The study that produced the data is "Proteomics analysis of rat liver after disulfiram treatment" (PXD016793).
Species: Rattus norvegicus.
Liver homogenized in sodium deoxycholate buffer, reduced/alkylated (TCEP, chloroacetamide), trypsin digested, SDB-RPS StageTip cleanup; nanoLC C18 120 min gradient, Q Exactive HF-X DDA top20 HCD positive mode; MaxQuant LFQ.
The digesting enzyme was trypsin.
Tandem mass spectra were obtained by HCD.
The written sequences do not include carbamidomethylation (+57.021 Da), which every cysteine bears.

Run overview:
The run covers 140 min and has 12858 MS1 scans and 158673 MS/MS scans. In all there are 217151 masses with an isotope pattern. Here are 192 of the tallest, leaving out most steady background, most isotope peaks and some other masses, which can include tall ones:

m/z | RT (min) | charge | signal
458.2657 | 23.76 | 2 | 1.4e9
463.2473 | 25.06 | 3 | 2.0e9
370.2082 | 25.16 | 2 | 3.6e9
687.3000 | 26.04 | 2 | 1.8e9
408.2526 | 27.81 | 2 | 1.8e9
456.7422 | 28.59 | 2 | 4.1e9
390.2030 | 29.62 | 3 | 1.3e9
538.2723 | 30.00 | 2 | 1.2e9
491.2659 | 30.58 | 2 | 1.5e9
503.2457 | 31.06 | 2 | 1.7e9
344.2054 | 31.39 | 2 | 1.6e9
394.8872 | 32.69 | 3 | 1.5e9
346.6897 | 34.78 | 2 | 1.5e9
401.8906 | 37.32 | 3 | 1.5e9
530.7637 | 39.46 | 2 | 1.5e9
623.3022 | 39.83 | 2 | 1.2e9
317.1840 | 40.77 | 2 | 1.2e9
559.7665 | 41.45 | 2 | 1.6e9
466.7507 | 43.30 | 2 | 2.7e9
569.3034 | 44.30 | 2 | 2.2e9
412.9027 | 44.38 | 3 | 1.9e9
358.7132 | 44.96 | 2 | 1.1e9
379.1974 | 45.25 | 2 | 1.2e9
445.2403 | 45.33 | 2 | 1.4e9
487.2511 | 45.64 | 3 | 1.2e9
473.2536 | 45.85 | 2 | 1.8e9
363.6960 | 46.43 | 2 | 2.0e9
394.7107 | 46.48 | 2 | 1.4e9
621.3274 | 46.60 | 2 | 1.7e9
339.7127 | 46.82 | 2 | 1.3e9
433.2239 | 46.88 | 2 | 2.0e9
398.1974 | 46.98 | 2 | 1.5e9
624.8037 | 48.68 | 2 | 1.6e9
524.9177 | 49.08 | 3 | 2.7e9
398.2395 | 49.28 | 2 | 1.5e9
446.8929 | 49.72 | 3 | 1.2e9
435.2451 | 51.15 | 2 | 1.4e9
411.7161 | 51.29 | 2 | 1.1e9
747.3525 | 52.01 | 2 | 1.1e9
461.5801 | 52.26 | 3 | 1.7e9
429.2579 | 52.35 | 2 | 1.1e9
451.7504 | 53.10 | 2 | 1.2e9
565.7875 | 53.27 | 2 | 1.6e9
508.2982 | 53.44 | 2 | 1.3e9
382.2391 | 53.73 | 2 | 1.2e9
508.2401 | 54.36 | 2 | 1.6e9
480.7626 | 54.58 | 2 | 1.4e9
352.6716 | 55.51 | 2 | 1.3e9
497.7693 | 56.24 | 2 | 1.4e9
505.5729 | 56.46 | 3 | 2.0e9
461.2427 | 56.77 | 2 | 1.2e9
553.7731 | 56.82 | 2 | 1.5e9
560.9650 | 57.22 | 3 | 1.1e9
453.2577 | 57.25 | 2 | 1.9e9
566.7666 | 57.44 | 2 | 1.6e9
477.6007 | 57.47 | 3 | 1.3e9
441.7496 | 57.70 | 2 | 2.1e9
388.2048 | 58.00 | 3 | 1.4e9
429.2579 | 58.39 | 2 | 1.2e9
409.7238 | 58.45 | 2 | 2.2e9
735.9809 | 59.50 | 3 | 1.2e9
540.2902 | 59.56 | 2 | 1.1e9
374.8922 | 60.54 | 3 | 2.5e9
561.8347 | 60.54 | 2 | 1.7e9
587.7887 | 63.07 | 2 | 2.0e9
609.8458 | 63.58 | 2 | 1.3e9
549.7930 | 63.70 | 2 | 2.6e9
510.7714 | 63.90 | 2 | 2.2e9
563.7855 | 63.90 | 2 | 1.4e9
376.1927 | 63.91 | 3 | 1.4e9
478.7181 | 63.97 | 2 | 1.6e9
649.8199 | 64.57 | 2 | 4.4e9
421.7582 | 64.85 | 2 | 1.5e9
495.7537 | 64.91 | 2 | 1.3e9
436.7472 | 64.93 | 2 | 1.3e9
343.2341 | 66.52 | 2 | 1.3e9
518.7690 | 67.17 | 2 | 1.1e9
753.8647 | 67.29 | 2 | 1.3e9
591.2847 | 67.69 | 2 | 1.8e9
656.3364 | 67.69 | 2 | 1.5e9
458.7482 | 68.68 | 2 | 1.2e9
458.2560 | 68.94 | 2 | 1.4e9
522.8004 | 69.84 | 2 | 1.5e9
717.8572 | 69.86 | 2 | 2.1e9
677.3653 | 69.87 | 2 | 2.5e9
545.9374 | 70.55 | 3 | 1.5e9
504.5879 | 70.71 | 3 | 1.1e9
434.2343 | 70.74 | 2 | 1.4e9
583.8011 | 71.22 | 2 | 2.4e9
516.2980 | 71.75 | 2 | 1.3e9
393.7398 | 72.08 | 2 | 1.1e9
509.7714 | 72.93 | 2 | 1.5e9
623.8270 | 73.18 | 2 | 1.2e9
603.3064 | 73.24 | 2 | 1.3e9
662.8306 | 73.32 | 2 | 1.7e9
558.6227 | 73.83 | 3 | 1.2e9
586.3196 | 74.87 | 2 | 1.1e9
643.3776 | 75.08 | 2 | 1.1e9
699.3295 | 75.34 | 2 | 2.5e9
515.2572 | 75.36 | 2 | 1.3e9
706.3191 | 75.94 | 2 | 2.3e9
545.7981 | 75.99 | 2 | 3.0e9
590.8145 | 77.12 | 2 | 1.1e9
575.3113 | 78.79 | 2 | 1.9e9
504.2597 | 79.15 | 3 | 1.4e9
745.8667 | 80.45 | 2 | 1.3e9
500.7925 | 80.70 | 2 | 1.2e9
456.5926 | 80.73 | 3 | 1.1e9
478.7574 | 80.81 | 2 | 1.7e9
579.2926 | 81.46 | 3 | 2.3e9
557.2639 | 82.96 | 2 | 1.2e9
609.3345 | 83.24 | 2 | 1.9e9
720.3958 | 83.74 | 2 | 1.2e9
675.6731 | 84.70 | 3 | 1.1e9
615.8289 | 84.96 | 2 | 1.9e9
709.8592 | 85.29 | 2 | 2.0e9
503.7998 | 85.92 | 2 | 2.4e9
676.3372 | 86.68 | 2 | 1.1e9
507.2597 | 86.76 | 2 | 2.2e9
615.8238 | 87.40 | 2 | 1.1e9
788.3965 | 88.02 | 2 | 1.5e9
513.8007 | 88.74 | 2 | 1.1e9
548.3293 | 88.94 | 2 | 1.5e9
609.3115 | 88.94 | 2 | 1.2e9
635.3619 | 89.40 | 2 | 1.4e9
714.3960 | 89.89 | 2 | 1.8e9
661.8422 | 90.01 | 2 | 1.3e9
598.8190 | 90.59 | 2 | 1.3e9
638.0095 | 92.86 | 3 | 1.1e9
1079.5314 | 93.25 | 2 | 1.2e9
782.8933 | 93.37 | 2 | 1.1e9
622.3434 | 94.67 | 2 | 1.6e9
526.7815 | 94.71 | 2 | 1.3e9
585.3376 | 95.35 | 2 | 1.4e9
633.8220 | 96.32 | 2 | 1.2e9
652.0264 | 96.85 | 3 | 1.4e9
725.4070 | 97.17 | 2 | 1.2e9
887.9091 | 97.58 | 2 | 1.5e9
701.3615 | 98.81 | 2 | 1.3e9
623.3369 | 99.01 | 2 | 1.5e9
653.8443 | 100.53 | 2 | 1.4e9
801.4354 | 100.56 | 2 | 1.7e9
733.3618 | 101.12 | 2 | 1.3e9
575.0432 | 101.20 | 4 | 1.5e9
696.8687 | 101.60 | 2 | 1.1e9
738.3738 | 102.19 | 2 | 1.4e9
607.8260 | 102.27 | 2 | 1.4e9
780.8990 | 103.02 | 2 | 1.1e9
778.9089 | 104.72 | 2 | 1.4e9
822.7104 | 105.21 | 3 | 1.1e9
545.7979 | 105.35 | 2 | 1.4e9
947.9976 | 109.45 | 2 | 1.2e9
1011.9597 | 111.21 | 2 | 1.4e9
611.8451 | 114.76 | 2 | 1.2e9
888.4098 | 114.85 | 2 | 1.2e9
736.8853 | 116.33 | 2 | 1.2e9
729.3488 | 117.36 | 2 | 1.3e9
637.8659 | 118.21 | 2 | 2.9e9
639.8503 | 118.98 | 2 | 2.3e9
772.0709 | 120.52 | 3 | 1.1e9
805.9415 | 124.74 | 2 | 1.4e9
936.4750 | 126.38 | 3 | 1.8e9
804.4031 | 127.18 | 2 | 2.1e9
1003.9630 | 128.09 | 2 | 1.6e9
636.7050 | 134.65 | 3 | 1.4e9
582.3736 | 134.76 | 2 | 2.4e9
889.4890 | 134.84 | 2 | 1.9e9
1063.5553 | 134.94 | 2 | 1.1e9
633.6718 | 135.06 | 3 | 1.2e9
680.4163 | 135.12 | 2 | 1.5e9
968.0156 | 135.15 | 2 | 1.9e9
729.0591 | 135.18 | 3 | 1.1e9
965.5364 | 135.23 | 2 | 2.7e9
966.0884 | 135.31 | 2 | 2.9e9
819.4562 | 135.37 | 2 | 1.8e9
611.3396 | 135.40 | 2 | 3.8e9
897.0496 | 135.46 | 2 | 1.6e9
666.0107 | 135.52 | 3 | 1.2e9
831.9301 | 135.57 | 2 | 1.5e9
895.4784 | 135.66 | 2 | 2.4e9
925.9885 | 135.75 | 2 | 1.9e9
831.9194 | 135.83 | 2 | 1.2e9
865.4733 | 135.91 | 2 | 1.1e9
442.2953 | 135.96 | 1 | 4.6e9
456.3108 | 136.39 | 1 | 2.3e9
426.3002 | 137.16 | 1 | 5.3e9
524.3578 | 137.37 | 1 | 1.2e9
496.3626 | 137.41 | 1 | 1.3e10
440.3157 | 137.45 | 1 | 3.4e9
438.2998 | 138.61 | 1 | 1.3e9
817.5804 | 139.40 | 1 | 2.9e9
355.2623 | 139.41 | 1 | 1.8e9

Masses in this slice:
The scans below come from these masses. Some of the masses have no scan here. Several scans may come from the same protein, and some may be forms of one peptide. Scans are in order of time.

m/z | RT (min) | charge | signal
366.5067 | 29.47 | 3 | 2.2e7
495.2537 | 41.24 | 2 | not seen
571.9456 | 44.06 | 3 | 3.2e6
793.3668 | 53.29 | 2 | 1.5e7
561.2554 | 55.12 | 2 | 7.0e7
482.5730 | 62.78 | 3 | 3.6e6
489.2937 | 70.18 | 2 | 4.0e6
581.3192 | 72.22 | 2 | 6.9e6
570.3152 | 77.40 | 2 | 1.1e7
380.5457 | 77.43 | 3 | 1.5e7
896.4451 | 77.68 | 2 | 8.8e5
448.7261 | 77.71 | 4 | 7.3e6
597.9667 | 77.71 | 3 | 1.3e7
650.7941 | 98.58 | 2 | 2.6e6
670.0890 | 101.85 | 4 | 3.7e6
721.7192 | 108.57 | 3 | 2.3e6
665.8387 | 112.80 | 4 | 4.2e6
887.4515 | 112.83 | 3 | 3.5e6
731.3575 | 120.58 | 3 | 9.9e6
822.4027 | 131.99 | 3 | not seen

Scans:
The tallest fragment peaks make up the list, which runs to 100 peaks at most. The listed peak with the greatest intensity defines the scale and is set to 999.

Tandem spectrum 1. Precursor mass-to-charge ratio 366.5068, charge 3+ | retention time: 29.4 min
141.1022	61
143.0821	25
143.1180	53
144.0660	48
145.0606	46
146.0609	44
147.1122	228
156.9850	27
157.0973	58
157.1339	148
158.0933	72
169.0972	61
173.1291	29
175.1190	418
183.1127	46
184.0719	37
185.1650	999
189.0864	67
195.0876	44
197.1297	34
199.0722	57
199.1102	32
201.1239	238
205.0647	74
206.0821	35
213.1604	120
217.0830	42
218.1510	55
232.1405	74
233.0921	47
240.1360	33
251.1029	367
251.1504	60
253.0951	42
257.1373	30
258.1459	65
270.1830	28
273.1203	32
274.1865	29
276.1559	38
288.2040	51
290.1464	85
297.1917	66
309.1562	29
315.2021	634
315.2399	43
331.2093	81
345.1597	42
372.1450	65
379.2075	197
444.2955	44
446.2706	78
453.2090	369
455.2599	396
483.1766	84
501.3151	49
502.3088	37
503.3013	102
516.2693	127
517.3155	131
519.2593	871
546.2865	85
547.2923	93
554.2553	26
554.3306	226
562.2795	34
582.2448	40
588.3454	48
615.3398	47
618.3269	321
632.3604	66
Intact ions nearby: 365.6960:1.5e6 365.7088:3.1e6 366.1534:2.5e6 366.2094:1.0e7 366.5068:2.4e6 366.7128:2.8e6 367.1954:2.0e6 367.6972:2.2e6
Assignment: HGCQVHFGR
Estimated probability: 90%
From: Glycogen [starch] synthase, liver (Gys2, P17625)
Peak assignments:
* 175.1190 = y1
* 379.2075 = y3
* 516.2693 = y4
* 483.1766 = b4
* 232.1405 = y2
* 158.0933 = y1-17
* 615.3398 = y5
* 195.0876 = b2
* 582.2448 = b5

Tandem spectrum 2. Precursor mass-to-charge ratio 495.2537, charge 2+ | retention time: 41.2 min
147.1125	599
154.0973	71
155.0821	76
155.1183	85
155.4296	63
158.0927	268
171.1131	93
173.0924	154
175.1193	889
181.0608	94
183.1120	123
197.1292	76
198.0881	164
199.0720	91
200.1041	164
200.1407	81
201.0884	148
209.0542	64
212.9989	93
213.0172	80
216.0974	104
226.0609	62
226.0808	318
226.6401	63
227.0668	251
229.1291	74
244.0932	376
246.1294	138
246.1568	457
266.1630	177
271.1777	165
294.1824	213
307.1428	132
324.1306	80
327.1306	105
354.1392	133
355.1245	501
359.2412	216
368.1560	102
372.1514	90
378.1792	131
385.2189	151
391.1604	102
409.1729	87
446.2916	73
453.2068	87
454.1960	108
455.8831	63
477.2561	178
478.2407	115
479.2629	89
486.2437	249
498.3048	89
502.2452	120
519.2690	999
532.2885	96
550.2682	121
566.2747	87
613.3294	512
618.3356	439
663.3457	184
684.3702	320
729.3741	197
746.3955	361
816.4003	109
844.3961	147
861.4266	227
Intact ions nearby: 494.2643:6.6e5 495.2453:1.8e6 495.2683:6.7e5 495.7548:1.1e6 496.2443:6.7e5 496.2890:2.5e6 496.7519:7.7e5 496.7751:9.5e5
Assignment: unknown
Some peaks fit a peptide that may have been co-isolated: QDQVCIAR, charge 2, m/z 495.25; its peaks: y1 175.1193, b2 244.0932, y2 246.1568, y3 359.2412, b3 372.1514, y4 519.2690, y5 618.3356, y6 746.3955, y7 861.4266

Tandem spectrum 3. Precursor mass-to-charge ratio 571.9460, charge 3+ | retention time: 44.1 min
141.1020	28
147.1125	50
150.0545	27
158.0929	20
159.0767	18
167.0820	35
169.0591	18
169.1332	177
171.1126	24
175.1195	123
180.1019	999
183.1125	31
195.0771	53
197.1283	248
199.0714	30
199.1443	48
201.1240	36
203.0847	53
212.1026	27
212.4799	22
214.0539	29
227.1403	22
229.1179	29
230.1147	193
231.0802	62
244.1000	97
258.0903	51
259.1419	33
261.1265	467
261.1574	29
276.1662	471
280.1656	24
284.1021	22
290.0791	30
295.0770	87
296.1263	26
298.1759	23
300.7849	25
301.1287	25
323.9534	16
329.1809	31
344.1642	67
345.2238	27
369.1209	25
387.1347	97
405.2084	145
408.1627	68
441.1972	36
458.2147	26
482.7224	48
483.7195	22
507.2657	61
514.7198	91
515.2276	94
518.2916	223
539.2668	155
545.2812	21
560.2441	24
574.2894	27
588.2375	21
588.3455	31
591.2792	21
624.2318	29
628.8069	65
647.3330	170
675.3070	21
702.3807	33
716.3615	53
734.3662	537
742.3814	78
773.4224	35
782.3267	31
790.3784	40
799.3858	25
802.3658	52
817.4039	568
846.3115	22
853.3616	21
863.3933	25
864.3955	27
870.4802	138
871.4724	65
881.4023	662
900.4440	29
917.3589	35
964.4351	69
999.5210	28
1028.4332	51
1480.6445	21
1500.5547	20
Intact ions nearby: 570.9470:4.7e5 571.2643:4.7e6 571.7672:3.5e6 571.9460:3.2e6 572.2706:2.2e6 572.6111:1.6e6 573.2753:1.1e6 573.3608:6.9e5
Assignment: TQVEPCEPANDAVRK
Estimated probability: 90%
From: Glycogen [starch] synthase, liver (Gys2, P17625)
Peak assignments:
* 230.1147 = b2
* 870.4802 = y8
* 628.8069 = y11^2
* 147.1125 = y1
* 441.1972 = b4-17
* 773.4224 = y7
* 702.3807 = y6
* 588.3455 = y5
* 329.1809 = b3
* 999.5210 = y9
* 212.1026 = b2-18

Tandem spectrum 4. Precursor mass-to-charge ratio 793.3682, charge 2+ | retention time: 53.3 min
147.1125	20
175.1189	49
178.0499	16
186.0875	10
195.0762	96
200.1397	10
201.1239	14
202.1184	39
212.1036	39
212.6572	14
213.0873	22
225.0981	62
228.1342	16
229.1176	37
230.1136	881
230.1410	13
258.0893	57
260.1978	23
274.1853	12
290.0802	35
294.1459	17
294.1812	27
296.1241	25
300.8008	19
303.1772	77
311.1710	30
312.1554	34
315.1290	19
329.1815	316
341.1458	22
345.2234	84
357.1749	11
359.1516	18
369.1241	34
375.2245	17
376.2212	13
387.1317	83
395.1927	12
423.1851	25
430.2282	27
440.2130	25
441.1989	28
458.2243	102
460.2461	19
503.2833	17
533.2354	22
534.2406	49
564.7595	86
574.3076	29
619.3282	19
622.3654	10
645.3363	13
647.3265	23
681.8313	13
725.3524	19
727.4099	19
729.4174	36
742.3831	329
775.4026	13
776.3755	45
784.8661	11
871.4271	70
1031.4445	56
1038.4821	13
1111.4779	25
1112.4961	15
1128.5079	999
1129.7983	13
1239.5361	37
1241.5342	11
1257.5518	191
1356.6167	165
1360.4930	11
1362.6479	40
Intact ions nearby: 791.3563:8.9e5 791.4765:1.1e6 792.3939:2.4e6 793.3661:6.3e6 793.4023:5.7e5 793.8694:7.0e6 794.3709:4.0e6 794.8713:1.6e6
Relative to scan 3, this peptide measures about 128.09 Da lighter. Recurring here: scan 3's b2 and b3. Shifted by that mass, divided by the ion's charge: that scan's y5 to 460.2461 (y4 here), y7 to 645.3363 (y6 here), y8 to 742.3831 (y7 here), y9 to 871.4271 (y8 here), y11^2 to 564.7595 (y10^2 here).
Assignment: TQVEPCEPANDAVR
Estimated probability: 99%
From: Glycogen [starch] synthase, liver (Gys2, P17625)
Peak assignments:
* 1128.5079 = y10
* 230.1136 = b2
* 742.3831 = y7
* 329.1815 = b3
* 1257.5518 = y11
* 1356.6167 = y12
* 458.2243 = b4
* 564.7595 = y10^2
* 345.2234 = y3
* 387.1317 = internal EPC
* 871.4271 = y8
* 258.0893 = internal PC
* 175.1189 = y1
* 202.1184 = a2
* 212.1036 = b2-18
* 229.1176 = internal VE
* 1239.5361 = y11-18
* 290.0802 = internal CE
* 369.1241 = internal EPC-18
* 312.1554 = b3-17
* 311.1710 = b3-18
* 441.1989 = b4-17
* 430.2282 = a4
* 440.2130 = b4-18
* 1111.4779 = y10-17
* 213.0873 = b2-17
* 725.3524 = y7-17
* 460.2461 = y4
* 228.1342 = internal QV
* 201.1239 = internal VE-28
* 645.3363 = y6
* 274.1853 = y2
* 357.1749 = internal QVE
* 200.1397 = internal QV-28
* 186.0875 = internal AN

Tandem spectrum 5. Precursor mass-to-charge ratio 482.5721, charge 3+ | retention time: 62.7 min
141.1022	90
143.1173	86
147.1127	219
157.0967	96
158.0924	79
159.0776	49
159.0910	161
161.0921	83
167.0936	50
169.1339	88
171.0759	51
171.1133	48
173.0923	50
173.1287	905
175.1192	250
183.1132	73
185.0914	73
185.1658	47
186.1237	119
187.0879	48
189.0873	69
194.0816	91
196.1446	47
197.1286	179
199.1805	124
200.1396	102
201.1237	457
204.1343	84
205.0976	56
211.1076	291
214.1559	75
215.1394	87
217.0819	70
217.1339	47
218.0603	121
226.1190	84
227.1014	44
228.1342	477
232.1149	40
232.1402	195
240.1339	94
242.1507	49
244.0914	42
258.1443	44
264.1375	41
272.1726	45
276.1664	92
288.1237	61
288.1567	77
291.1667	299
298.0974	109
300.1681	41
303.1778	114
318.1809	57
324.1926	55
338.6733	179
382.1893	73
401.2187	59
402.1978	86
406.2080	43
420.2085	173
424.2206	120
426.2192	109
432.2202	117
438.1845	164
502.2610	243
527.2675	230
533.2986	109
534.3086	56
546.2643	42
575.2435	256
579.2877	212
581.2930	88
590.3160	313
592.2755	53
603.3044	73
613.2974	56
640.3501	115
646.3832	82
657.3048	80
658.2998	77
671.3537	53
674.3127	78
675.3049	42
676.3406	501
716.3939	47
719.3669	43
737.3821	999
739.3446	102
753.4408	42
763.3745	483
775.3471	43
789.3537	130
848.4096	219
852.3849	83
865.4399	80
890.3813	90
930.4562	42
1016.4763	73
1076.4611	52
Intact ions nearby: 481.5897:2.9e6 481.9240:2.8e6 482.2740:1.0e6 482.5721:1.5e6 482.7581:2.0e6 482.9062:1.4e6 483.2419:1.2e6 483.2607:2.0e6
Assignment: KQLWDTVHCMK
Estimated probability: 90%
From: Glycogen [starch] synthase, liver (Gys2, P17625)
Peak assignments:
* 575.2435 = y4
* 147.1127 = y1
* 438.1845 = y3
* 159.0910 = imm. W
* 240.1339 = b2-17
* 890.3813 = y7
* 674.3127 = y5
* 288.1237 = y4^2
* 671.3537 = b5
* 1076.4611 = y8
* 775.3471 = y6
Likely interfering peptide: VQFGIESGK, charge 2, m/z 482.76; its peaks: y2 204.1343, b2 228.1342, y3 291.1667, y4 420.2085, b4 432.2202, y6 590.3160, y7 737.3821, y8 865.4399

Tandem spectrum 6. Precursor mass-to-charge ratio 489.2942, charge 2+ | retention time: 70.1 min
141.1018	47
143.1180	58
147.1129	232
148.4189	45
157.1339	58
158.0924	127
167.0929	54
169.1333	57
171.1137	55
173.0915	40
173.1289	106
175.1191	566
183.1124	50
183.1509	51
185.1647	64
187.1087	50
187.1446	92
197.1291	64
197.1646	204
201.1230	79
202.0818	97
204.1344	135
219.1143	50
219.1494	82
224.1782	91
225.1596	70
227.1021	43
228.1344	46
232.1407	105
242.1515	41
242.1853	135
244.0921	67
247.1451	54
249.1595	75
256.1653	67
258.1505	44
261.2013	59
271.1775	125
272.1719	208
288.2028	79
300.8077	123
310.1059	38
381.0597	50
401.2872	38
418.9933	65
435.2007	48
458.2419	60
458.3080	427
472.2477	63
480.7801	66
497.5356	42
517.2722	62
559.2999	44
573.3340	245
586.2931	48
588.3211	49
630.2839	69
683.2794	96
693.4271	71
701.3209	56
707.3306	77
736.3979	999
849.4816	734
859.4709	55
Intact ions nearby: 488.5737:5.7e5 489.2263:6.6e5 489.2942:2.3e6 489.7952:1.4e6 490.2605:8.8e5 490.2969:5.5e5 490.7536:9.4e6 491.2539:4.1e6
Assignment: KLYDGLLR
Estimated probability: 99%
From: Glycogen [starch] synthase, liver (Gys2, P17625)
Peak assignments:
* 736.3979 = y6
* 849.4816 = y7
* 175.1191 = y1
* 458.3080 = y4
* 573.3340 = y5
* 242.1853 = b2
* 158.0924 = y1-17
* 271.1775 = y2-17
* 224.1782 = b2-18
* 288.2028 = y2
* 225.1596 = b2-17
* 480.7801 = precursor-17^2
* 143.1180 = internal GL-28
* 171.1137 = internal GL
* 401.2872 = y3

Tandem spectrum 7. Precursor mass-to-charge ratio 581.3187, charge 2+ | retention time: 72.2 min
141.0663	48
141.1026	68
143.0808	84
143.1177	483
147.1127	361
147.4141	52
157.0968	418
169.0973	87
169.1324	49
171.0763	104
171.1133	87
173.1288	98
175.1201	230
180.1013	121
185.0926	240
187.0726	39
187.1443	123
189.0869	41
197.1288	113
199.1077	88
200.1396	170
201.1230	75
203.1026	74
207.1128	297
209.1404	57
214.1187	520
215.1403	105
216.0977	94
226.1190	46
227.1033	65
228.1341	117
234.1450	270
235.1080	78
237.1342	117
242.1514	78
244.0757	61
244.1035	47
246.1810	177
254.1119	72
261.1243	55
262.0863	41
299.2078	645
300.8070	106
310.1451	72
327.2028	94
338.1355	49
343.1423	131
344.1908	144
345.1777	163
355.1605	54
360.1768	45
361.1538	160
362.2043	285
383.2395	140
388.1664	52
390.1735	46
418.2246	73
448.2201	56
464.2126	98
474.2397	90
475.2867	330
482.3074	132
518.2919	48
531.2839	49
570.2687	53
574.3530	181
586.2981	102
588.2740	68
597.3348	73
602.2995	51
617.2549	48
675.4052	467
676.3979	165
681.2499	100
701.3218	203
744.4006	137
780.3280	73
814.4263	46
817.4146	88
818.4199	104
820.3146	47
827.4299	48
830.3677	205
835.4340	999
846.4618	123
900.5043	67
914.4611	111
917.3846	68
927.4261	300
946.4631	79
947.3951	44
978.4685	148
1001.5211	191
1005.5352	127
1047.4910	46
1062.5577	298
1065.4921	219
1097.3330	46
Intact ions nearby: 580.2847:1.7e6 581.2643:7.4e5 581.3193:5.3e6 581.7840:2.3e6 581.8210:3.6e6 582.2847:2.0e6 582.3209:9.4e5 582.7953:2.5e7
Assignment: VGGICTVIQSK
Estimated probability: 99%
From: Glycogen [starch] synthase, liver (Gys2, P17625)
Peak assignments:
* 835.4340 = y7
* 299.2078 = a4
* 214.1187 = b3
* 675.4052 = y6
* 157.0968 = b2
* 147.1127 = y1
* 475.2867 = y4
* 1062.5577 = y10
* 362.2043 = y3
* 234.1450 = y2
* 574.3530 = y5
* 345.1777 = y3-17
* 361.1538 = internal CTV
* 344.1908 = y3-18
* 343.1423 = internal CTV-18
* 1005.5352 = y9
* 228.1341 = internal GGI
* 818.4199 = y7-17
* 327.2028 = b4
* 474.2397 = internal ICTV
* 817.4146 = y7-18
* 418.2246 = y7^2
* 588.2740 = b6
* 570.2687 = b6-18
* 388.1664 = internal GGIC
Likely interfering peptide: AYPEDFYTR, charge 2, m/z 581.27; its peaks: y1 175.1201, b2 235.1080, y4 586.2981, y5 701.3218, y6 830.3677, y7 927.4261

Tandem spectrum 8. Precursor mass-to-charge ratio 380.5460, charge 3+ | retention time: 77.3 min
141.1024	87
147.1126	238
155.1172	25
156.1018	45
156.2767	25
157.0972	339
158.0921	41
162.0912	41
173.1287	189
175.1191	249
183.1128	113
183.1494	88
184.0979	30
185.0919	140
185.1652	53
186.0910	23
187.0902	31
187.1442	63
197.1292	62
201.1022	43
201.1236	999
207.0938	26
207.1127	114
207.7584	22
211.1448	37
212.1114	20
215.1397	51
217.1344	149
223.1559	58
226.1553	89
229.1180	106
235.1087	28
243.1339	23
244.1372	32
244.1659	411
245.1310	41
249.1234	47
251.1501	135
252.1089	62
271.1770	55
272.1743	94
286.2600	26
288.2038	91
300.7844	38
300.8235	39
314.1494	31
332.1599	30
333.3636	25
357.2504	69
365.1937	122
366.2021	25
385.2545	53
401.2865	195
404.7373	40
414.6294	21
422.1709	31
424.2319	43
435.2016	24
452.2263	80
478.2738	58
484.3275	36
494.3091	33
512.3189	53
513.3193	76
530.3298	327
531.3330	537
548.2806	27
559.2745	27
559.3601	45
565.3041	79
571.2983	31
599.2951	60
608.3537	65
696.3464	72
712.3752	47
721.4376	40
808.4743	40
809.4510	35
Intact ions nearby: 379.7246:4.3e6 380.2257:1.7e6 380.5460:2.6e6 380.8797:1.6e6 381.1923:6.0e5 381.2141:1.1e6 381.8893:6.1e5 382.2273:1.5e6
Assignment: SPFSLNHIPK
Estimated probability: 99%
From: Glycogen [starch] synthase, liver (Gys2, P17625)
Peak assignments:
* 244.1659 = y2
* 157.0972 = a2
* 147.1126 = y1
* 185.0919 = b2
* 365.1937 = internal LNH
* 226.1553 = y2-18
* 452.2263 = internal SLNH
* 696.3464 = internal PFSLNH
* 357.2504 = y3
* 608.3537 = y5
* 478.2738 = y8^2
* 808.4743 = y7
* 404.7373 = y7^2
* 721.4376 = y6
* 494.3091 = y4
* 314.1494 = b3-18
* 332.1599 = b3

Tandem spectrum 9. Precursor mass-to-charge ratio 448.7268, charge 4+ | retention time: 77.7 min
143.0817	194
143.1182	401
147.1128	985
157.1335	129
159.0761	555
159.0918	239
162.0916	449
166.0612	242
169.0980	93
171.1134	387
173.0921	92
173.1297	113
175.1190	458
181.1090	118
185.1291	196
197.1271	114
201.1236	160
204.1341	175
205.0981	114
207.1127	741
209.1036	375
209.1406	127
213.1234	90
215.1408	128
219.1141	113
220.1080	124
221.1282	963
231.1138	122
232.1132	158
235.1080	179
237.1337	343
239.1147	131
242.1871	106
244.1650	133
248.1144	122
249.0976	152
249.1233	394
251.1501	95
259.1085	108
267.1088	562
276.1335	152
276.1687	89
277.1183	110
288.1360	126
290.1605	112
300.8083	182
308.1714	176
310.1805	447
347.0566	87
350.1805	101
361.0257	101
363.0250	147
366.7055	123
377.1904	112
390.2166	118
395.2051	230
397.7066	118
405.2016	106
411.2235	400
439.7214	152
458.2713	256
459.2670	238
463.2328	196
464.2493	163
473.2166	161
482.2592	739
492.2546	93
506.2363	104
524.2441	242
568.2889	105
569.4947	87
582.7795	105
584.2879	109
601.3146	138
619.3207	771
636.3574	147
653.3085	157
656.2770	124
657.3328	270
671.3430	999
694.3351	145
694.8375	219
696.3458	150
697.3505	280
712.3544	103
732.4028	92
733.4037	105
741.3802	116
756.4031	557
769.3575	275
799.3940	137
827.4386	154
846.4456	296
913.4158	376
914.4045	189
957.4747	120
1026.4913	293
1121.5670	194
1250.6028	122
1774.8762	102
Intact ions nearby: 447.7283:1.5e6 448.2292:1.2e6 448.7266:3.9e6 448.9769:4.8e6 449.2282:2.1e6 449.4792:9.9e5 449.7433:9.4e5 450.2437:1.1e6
Assignment: FSAVHEFQNLHATYK
Estimated probability: 99%
From: Glycogen [starch] synthase, liver (Gys2, P17625)
Peak assignments:
* 147.1128 = y1
* 619.3207 = y5
* 207.1127 = y5^3
* 482.2592 = y4
* 310.1805 = y2
* 411.2235 = y3
* 846.4456 = y7
* 395.2051 = internal SAVH
* 694.8375 = y11^2 M+1
* 463.2328 = y11^3
* 1121.5670 = y9
* 235.1080 = b2
* 308.1714 = internal AVH
* 464.2493 = y4-18
* 473.2166 = internal HATY
* 653.3085 = b6-18
* 694.3351 = y11^2
* 601.3146 = y5-18
* 288.1360 = b3-18
* 366.7055 = y6^2
* 1250.6028 = y10
* 957.4747 = y8-17
* 732.4028 = y6

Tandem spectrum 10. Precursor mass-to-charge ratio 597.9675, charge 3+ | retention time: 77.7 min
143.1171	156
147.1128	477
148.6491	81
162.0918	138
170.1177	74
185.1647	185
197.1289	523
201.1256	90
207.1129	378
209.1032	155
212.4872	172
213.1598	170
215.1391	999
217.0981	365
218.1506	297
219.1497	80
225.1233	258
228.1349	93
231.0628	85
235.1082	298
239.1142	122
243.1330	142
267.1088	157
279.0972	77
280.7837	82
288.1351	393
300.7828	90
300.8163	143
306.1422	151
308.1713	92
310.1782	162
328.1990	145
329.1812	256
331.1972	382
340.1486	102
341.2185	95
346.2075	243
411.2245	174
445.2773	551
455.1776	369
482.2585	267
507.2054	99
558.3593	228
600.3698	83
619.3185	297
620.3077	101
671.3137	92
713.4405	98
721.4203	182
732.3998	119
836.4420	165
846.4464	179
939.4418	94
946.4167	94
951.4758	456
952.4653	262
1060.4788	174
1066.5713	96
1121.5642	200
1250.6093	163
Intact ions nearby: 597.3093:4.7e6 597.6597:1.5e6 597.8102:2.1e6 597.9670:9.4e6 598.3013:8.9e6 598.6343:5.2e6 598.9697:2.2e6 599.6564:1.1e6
Same neutral mass as scan 9, at another charge and at about the same time. Shared peaks include that scan's y2, y3, y4, y5, y6, y7, y9 and y10.
Assignment: FSAVHEFQNLHATYK
Estimated probability: 99%
From: Glycogen [starch] synthase, liver (Gys2, P17625)
Peak assignments:
* 147.1128 = y1
* 288.1351 = b3-18
* 207.1129 = a2
* 217.0981 = b2-18
* 235.1082 = b2
* 619.3185 = y5
* 482.2585 = y4
* 1121.5642 = y9
* 846.4464 = y7
* 411.2245 = y3
* 1060.4788 = b9
* 1250.6093 = y10
* 310.1782 = y2
* 306.1422 = b3
* 732.3998 = y6
* 308.1713 = internal AVH
* 671.3137 = b6
Likely interfering peptide: EIDDYIVQAK, charge 2, m/z 597.31; its peaks: y2 218.1506, b2 243.1330, y3 346.2075, y4 445.2773, y5 558.3593, y6 721.4203, y8 951.4758

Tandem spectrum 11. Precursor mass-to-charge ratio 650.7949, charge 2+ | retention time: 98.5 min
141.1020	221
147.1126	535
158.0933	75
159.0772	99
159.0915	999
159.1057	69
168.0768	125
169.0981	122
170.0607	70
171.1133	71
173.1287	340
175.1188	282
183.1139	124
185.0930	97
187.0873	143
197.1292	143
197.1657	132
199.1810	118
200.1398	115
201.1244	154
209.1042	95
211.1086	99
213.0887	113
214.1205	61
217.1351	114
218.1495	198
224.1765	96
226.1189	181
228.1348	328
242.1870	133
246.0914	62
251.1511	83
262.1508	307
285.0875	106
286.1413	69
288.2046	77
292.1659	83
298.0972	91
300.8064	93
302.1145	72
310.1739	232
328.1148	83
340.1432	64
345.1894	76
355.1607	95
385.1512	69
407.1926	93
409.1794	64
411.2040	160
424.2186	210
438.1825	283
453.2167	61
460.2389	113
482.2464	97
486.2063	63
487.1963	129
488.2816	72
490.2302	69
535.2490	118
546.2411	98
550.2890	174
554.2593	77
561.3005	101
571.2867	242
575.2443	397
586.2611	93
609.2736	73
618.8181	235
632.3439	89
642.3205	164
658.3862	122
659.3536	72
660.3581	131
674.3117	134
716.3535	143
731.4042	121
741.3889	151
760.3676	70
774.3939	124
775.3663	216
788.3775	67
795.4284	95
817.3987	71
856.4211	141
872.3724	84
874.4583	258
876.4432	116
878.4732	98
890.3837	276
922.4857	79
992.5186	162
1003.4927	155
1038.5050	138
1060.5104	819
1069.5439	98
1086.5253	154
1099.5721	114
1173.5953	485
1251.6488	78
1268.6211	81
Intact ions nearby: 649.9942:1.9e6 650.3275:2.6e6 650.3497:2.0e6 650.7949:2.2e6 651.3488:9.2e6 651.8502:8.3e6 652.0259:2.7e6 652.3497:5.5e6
Relative to scan 5, the neutral mass is about 145.12 Da lighter. The peaks in common include that scan's y1, y3, y4, y5 and y7.
Assignment: (pyro)-QLWDTVHCMK
Estimated probability: 99%
From: Glycogen [starch] synthase, liver (Gys2, P17625)
Peak assignments:
* 159.0915 = imm. W
* 147.1126 = y1
* 575.2443 = y4
* 438.1825 = y3
* 890.3837 = y7
* 775.3663 = y6
* 411.2040 = b3
* 197.1292 = a2
* 674.3117 = y5
* 872.3724 = y7-18
* 609.2736 = b5-18
Likely interfering peptide: KLGFDVAFNYK, charge 2, m/z 651.35; its peaks: b2 242.1870, y2 310.1739, y3 424.2186, b5 561.3005, y4 571.2867, y5 642.3205, b7 731.4042, y6 741.3889, y7 856.4211, b8 878.4732, b9 992.5186, y8 1003.4927, y9 1060.5104, y10 1173.5953

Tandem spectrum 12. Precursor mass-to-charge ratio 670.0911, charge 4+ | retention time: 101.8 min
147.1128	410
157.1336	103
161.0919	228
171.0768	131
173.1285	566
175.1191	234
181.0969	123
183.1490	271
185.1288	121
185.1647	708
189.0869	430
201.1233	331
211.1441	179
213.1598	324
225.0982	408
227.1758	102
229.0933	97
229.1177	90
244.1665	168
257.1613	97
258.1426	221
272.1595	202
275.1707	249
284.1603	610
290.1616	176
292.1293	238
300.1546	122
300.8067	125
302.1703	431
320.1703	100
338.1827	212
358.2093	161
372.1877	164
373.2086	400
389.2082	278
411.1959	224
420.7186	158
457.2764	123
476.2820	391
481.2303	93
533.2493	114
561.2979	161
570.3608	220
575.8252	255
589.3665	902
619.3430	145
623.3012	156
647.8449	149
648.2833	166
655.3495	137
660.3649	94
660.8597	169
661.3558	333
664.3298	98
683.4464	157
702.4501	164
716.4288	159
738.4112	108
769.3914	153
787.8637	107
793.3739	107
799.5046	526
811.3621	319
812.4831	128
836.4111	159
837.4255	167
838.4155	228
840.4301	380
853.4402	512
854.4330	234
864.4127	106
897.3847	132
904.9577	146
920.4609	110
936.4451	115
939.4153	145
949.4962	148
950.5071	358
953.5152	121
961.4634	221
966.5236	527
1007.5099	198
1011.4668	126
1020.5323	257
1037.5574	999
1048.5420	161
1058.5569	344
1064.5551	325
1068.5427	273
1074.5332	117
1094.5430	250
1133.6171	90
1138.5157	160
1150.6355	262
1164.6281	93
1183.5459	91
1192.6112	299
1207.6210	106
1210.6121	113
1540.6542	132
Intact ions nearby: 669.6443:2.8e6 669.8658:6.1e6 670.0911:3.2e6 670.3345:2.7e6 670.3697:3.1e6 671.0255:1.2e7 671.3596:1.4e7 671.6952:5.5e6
Assignment: HSLPPVTTHNM(ox)IDDSTDPILSTIR at M+1
Estimated probability: 85%
From: Glycogen [starch] synthase, liver (Gys2, P17625)
Peak assignments:
* 589.3665 = y5
* 799.5046 = y7
* 225.0982 = b2
* 476.2820 = y4
* 175.1191 = y1
* 411.1959 = b11^3
* 338.1827 = b3
* 702.4501 = y6
* 939.4153 = b17^2
* 787.8637 = b14^2
* 320.1703 = b3-18
* 664.3298 = b12-17^2

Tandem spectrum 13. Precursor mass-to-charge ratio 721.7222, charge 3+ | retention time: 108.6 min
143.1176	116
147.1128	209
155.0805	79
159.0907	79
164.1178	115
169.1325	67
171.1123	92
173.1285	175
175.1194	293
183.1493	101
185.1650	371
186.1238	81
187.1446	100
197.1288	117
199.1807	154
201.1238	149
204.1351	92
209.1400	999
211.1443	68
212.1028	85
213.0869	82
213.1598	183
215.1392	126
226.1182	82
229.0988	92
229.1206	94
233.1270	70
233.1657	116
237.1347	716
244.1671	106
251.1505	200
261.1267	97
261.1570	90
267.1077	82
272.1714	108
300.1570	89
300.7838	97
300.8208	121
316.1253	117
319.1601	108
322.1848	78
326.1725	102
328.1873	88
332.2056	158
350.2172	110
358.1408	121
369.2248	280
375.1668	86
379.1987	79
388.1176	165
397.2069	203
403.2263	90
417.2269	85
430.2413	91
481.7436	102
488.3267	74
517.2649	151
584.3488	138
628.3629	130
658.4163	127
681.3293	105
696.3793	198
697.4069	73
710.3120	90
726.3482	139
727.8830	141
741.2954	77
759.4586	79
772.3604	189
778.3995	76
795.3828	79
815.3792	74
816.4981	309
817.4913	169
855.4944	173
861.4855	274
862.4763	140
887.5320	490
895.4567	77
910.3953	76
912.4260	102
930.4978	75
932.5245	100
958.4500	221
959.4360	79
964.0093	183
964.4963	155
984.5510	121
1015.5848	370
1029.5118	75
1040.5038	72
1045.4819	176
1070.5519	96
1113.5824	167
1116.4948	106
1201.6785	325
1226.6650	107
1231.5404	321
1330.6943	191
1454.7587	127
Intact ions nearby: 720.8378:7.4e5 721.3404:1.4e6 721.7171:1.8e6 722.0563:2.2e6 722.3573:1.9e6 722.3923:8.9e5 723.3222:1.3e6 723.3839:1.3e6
Assignment: HVIAQFHEWQAGTGLILSR
Estimated probability: 99%
From: Glycogen [starch] synthase, liver (Gys2, P17625)
Peak assignments:
* 209.1400 = a2
* 237.1347 = b2
* 887.5320 = y9
* 1015.5848 = y10
* 1201.6785 = y11
* 816.4981 = y8
* 175.1194 = y1
* 696.3793 = b6
* 1330.6943 = y12
* 964.0093 = y17^2
* 332.2056 = b3-18
* 658.4163 = y6
* 350.2172 = b3
* 481.7436 = b8^2
* 417.2269 = b7^2
* 159.0907 = imm. W
* 759.4586 = y7
* 488.3267 = y4
Likely interfering peptide: NPYSFTPMLEEGTLSKPPR, charge 3, m/z 722.03; its peaks: b2 212.1028, y2 272.1714, y3 369.2248, b3 375.1668, y5 584.3488, b6 710.3120, y10 1113.5824, y11 1226.6650, y13 1454.7587

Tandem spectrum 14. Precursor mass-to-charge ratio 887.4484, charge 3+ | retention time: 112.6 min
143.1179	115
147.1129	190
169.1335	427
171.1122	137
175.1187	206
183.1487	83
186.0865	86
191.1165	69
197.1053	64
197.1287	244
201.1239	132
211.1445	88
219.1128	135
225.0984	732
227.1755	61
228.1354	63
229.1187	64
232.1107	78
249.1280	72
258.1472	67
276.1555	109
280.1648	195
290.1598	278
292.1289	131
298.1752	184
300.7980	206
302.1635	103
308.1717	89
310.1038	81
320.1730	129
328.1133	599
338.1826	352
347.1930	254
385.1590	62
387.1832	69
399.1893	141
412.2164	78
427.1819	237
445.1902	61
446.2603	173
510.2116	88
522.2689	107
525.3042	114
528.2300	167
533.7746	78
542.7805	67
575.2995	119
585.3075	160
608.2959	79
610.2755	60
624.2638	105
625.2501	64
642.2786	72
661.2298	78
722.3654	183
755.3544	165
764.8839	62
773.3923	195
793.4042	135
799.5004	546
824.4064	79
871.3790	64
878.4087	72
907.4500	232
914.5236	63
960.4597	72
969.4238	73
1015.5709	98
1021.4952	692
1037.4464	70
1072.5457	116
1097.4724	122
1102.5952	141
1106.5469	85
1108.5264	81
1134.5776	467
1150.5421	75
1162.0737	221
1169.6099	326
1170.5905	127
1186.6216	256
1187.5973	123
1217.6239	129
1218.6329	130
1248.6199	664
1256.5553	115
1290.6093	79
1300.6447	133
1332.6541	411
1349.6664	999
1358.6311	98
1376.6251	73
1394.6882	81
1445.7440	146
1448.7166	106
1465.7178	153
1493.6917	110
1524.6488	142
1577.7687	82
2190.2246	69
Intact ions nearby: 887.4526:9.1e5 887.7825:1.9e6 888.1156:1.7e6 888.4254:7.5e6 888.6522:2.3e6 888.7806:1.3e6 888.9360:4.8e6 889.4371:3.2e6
Assignment: HSLPPVTTHNMIDDSTDPILSTIR
Estimated probability: 90%
From: Glycogen [starch] synthase, liver (Gys2, P17625)
Peak assignments:
* 225.0984 = b2
* 799.5004 = y7
* 1332.6541 = y12
* 338.1826 = b3
* 1162.0737 = y21^2
* 175.1187 = y1
* 280.1648 = internal SLP-18
* 298.1752 = internal SLP
* 722.3654 = b13^2
* 1445.7440 = y13
* 1102.5952 = y10
* 1218.6329 = y22^2
* 1217.6239 = y11
* 320.1730 = b3-18
* 1015.5709 = y9
* 608.2959 = b11^2
* 533.7746 = b10-18^2
* 542.7805 = b10^2
* 197.1053 = a2
* 914.5236 = y8
Likely interfering peptide: DDPVTNLNNAFEVAEK, charge 2, m/z 888.43; its peaks: y1 147.1129, y2 276.1555, b3 328.1133, y3 347.1930, b4 427.1819, y4 446.2603, b5 528.2300, y5 575.2995, b7 755.3544, y7 793.4042, y8 907.4500, y9 1021.4952, y10 1134.5776, y11 1248.6199, y12 1349.6664

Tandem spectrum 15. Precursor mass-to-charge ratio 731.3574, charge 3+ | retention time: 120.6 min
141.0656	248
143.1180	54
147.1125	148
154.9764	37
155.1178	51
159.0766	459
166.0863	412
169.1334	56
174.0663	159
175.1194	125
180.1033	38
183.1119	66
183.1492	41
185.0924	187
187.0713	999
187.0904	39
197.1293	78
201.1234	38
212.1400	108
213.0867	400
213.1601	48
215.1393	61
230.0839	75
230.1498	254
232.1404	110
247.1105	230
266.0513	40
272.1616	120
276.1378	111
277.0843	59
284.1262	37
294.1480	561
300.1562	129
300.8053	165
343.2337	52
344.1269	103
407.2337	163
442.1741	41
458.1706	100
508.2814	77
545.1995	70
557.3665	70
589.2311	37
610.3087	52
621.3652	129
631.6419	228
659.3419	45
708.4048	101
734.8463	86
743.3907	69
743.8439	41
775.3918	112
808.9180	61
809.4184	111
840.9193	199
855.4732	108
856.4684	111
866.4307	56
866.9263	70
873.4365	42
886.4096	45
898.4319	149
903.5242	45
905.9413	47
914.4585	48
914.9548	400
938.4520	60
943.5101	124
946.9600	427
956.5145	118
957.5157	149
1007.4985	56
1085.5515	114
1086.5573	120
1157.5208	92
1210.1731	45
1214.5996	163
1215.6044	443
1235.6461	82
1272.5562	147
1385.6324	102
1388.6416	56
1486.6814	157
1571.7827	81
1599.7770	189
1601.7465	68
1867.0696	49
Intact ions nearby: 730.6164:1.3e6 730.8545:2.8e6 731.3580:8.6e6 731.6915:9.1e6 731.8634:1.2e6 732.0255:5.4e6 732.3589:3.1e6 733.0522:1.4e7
Assignment: GEIPDMNSILDRDDLTIM(ox)K
Estimated probability: 99%
From: Glycogen [starch] synthase, liver (Gys2, P17625)
Peak assignments:
* 187.0713 = b2
* 294.1480 = y2
* 159.0766 = a2
* 946.9600 = y16^2
* 914.9548 = y16-64^2
* 230.1498 = y2-64
* 631.6419 = y16^3
* 840.9193 = y14^2
* 407.2337 = y3
* 898.4319 = y15^2
* 147.1125 = y1
* 621.3652 = y5
* 300.1562 = b3
* 272.1616 = a3
* 775.3918 = y13^2
* 276.1378 = y2-18
* 809.4184 = y14-64^2 M+1
* 344.1269 = internal PDM
* 458.1706 = internal PDMN
* 508.2814 = y4
* 545.1995 = internal PDMNS
* 866.9263 = y15-64^2 M+1
* 557.3665 = y5-64
* 808.9180 = y14-64^2
* 938.4520 = y16-17^2
* 866.4307 = y15-64^2
* 343.2337 = y3-64

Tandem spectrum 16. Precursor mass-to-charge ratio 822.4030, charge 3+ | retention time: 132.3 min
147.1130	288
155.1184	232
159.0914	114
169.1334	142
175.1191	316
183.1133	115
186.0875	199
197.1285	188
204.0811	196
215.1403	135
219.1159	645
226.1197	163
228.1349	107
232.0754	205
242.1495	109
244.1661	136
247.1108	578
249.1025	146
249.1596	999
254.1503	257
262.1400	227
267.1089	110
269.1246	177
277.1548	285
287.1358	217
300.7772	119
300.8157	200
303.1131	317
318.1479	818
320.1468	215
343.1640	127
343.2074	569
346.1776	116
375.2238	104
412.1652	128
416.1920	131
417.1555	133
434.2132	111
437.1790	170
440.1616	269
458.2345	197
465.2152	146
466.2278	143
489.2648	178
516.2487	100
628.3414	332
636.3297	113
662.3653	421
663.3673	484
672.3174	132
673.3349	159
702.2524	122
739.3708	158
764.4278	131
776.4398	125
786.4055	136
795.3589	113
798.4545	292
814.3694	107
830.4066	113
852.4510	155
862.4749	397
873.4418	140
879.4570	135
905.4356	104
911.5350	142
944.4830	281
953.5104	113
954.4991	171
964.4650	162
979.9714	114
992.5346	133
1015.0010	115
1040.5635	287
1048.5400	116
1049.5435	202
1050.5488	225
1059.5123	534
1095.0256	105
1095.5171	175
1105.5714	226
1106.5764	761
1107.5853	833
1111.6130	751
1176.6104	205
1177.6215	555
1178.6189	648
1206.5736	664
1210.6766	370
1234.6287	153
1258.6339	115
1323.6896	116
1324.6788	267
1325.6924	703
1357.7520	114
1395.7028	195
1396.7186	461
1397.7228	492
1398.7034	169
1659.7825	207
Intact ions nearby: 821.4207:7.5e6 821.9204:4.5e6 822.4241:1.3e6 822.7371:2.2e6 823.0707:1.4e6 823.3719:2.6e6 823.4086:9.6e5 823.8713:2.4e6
Assignment: YLCAANIDFYNQLDKFNIDK
Estimated probability: 99%
From: Glycogen [starch] synthase, liver (Gys2, P17625)
Peak assignments:
* 249.1596 = a2
* 1397.7228 = y11
* 147.1130 = y1
* 277.1548 = b2
* 262.1400 = y2
* 1659.7825 = y13
* 489.2648 = y4
* 437.1790 = b3
* 1234.6287 = y10
* 879.4570 = y7
* 992.5346 = y8
* 764.4278 = y6
* 1015.0010 = y17^2
* 979.9714 = b16-18^2
* 636.3297 = y5
* 830.4066 = y13^2
* 1095.0256 = y18^2
* 375.2238 = y3

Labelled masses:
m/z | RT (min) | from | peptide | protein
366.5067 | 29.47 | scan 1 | HGCQVHFGR | Gys2
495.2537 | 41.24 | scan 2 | unknown | -
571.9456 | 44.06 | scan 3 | TQVEPCEPANDAVRK | Gys2
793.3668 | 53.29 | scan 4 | TQVEPCEPANDAVR | Gys2
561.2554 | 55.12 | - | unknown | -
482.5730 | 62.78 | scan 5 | KQLWDTVHCMK | Gys2
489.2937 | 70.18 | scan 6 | KLYDGLLR | Gys2
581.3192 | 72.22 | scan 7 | VGGICTVIQSK | Gys2
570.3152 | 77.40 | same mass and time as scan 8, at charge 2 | SPFSLNHIPK | Gys2
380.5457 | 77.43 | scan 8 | SPFSLNHIPK | Gys2
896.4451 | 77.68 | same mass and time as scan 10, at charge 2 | FSAVHEFQNLHATYK | Gys2
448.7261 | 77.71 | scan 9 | FSAVHEFQNLHATYK | Gys2
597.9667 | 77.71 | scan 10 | FSAVHEFQNLHATYK | Gys2
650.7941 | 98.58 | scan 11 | (pyro)-QLWDTVHCMK | Gys2
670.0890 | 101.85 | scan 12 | HSLPPVTTHNM(ox)IDDSTDPILSTIR at M+1 | Gys2
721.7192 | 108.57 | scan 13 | HVIAQFHEWQAGTGLILSR | Gys2
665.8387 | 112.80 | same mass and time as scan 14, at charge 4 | HSLPPVTTHNMIDDSTDPILSTIR | Gys2
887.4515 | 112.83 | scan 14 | HSLPPVTTHNMIDDSTDPILSTIR | Gys2
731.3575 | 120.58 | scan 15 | GEIPDMNSILDRDDLTIM(ox)K | Gys2
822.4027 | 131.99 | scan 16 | YLCAANIDFYNQLDKFNIDK | Gys2

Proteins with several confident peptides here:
- Scans 1, 3, 4, 5, 6, 7, 8, 9, 10, 11, 12, 13, 14, 15 and 16: 13 peptides of Glycogen [starch] synthase, liver (Gys2, P17625). These scans cover residues 41-51, 76-90, 98-106, 174-192, 212-231, 287-301, 387-397, 403-429, 438-461 and 684-693 of its 704 residues.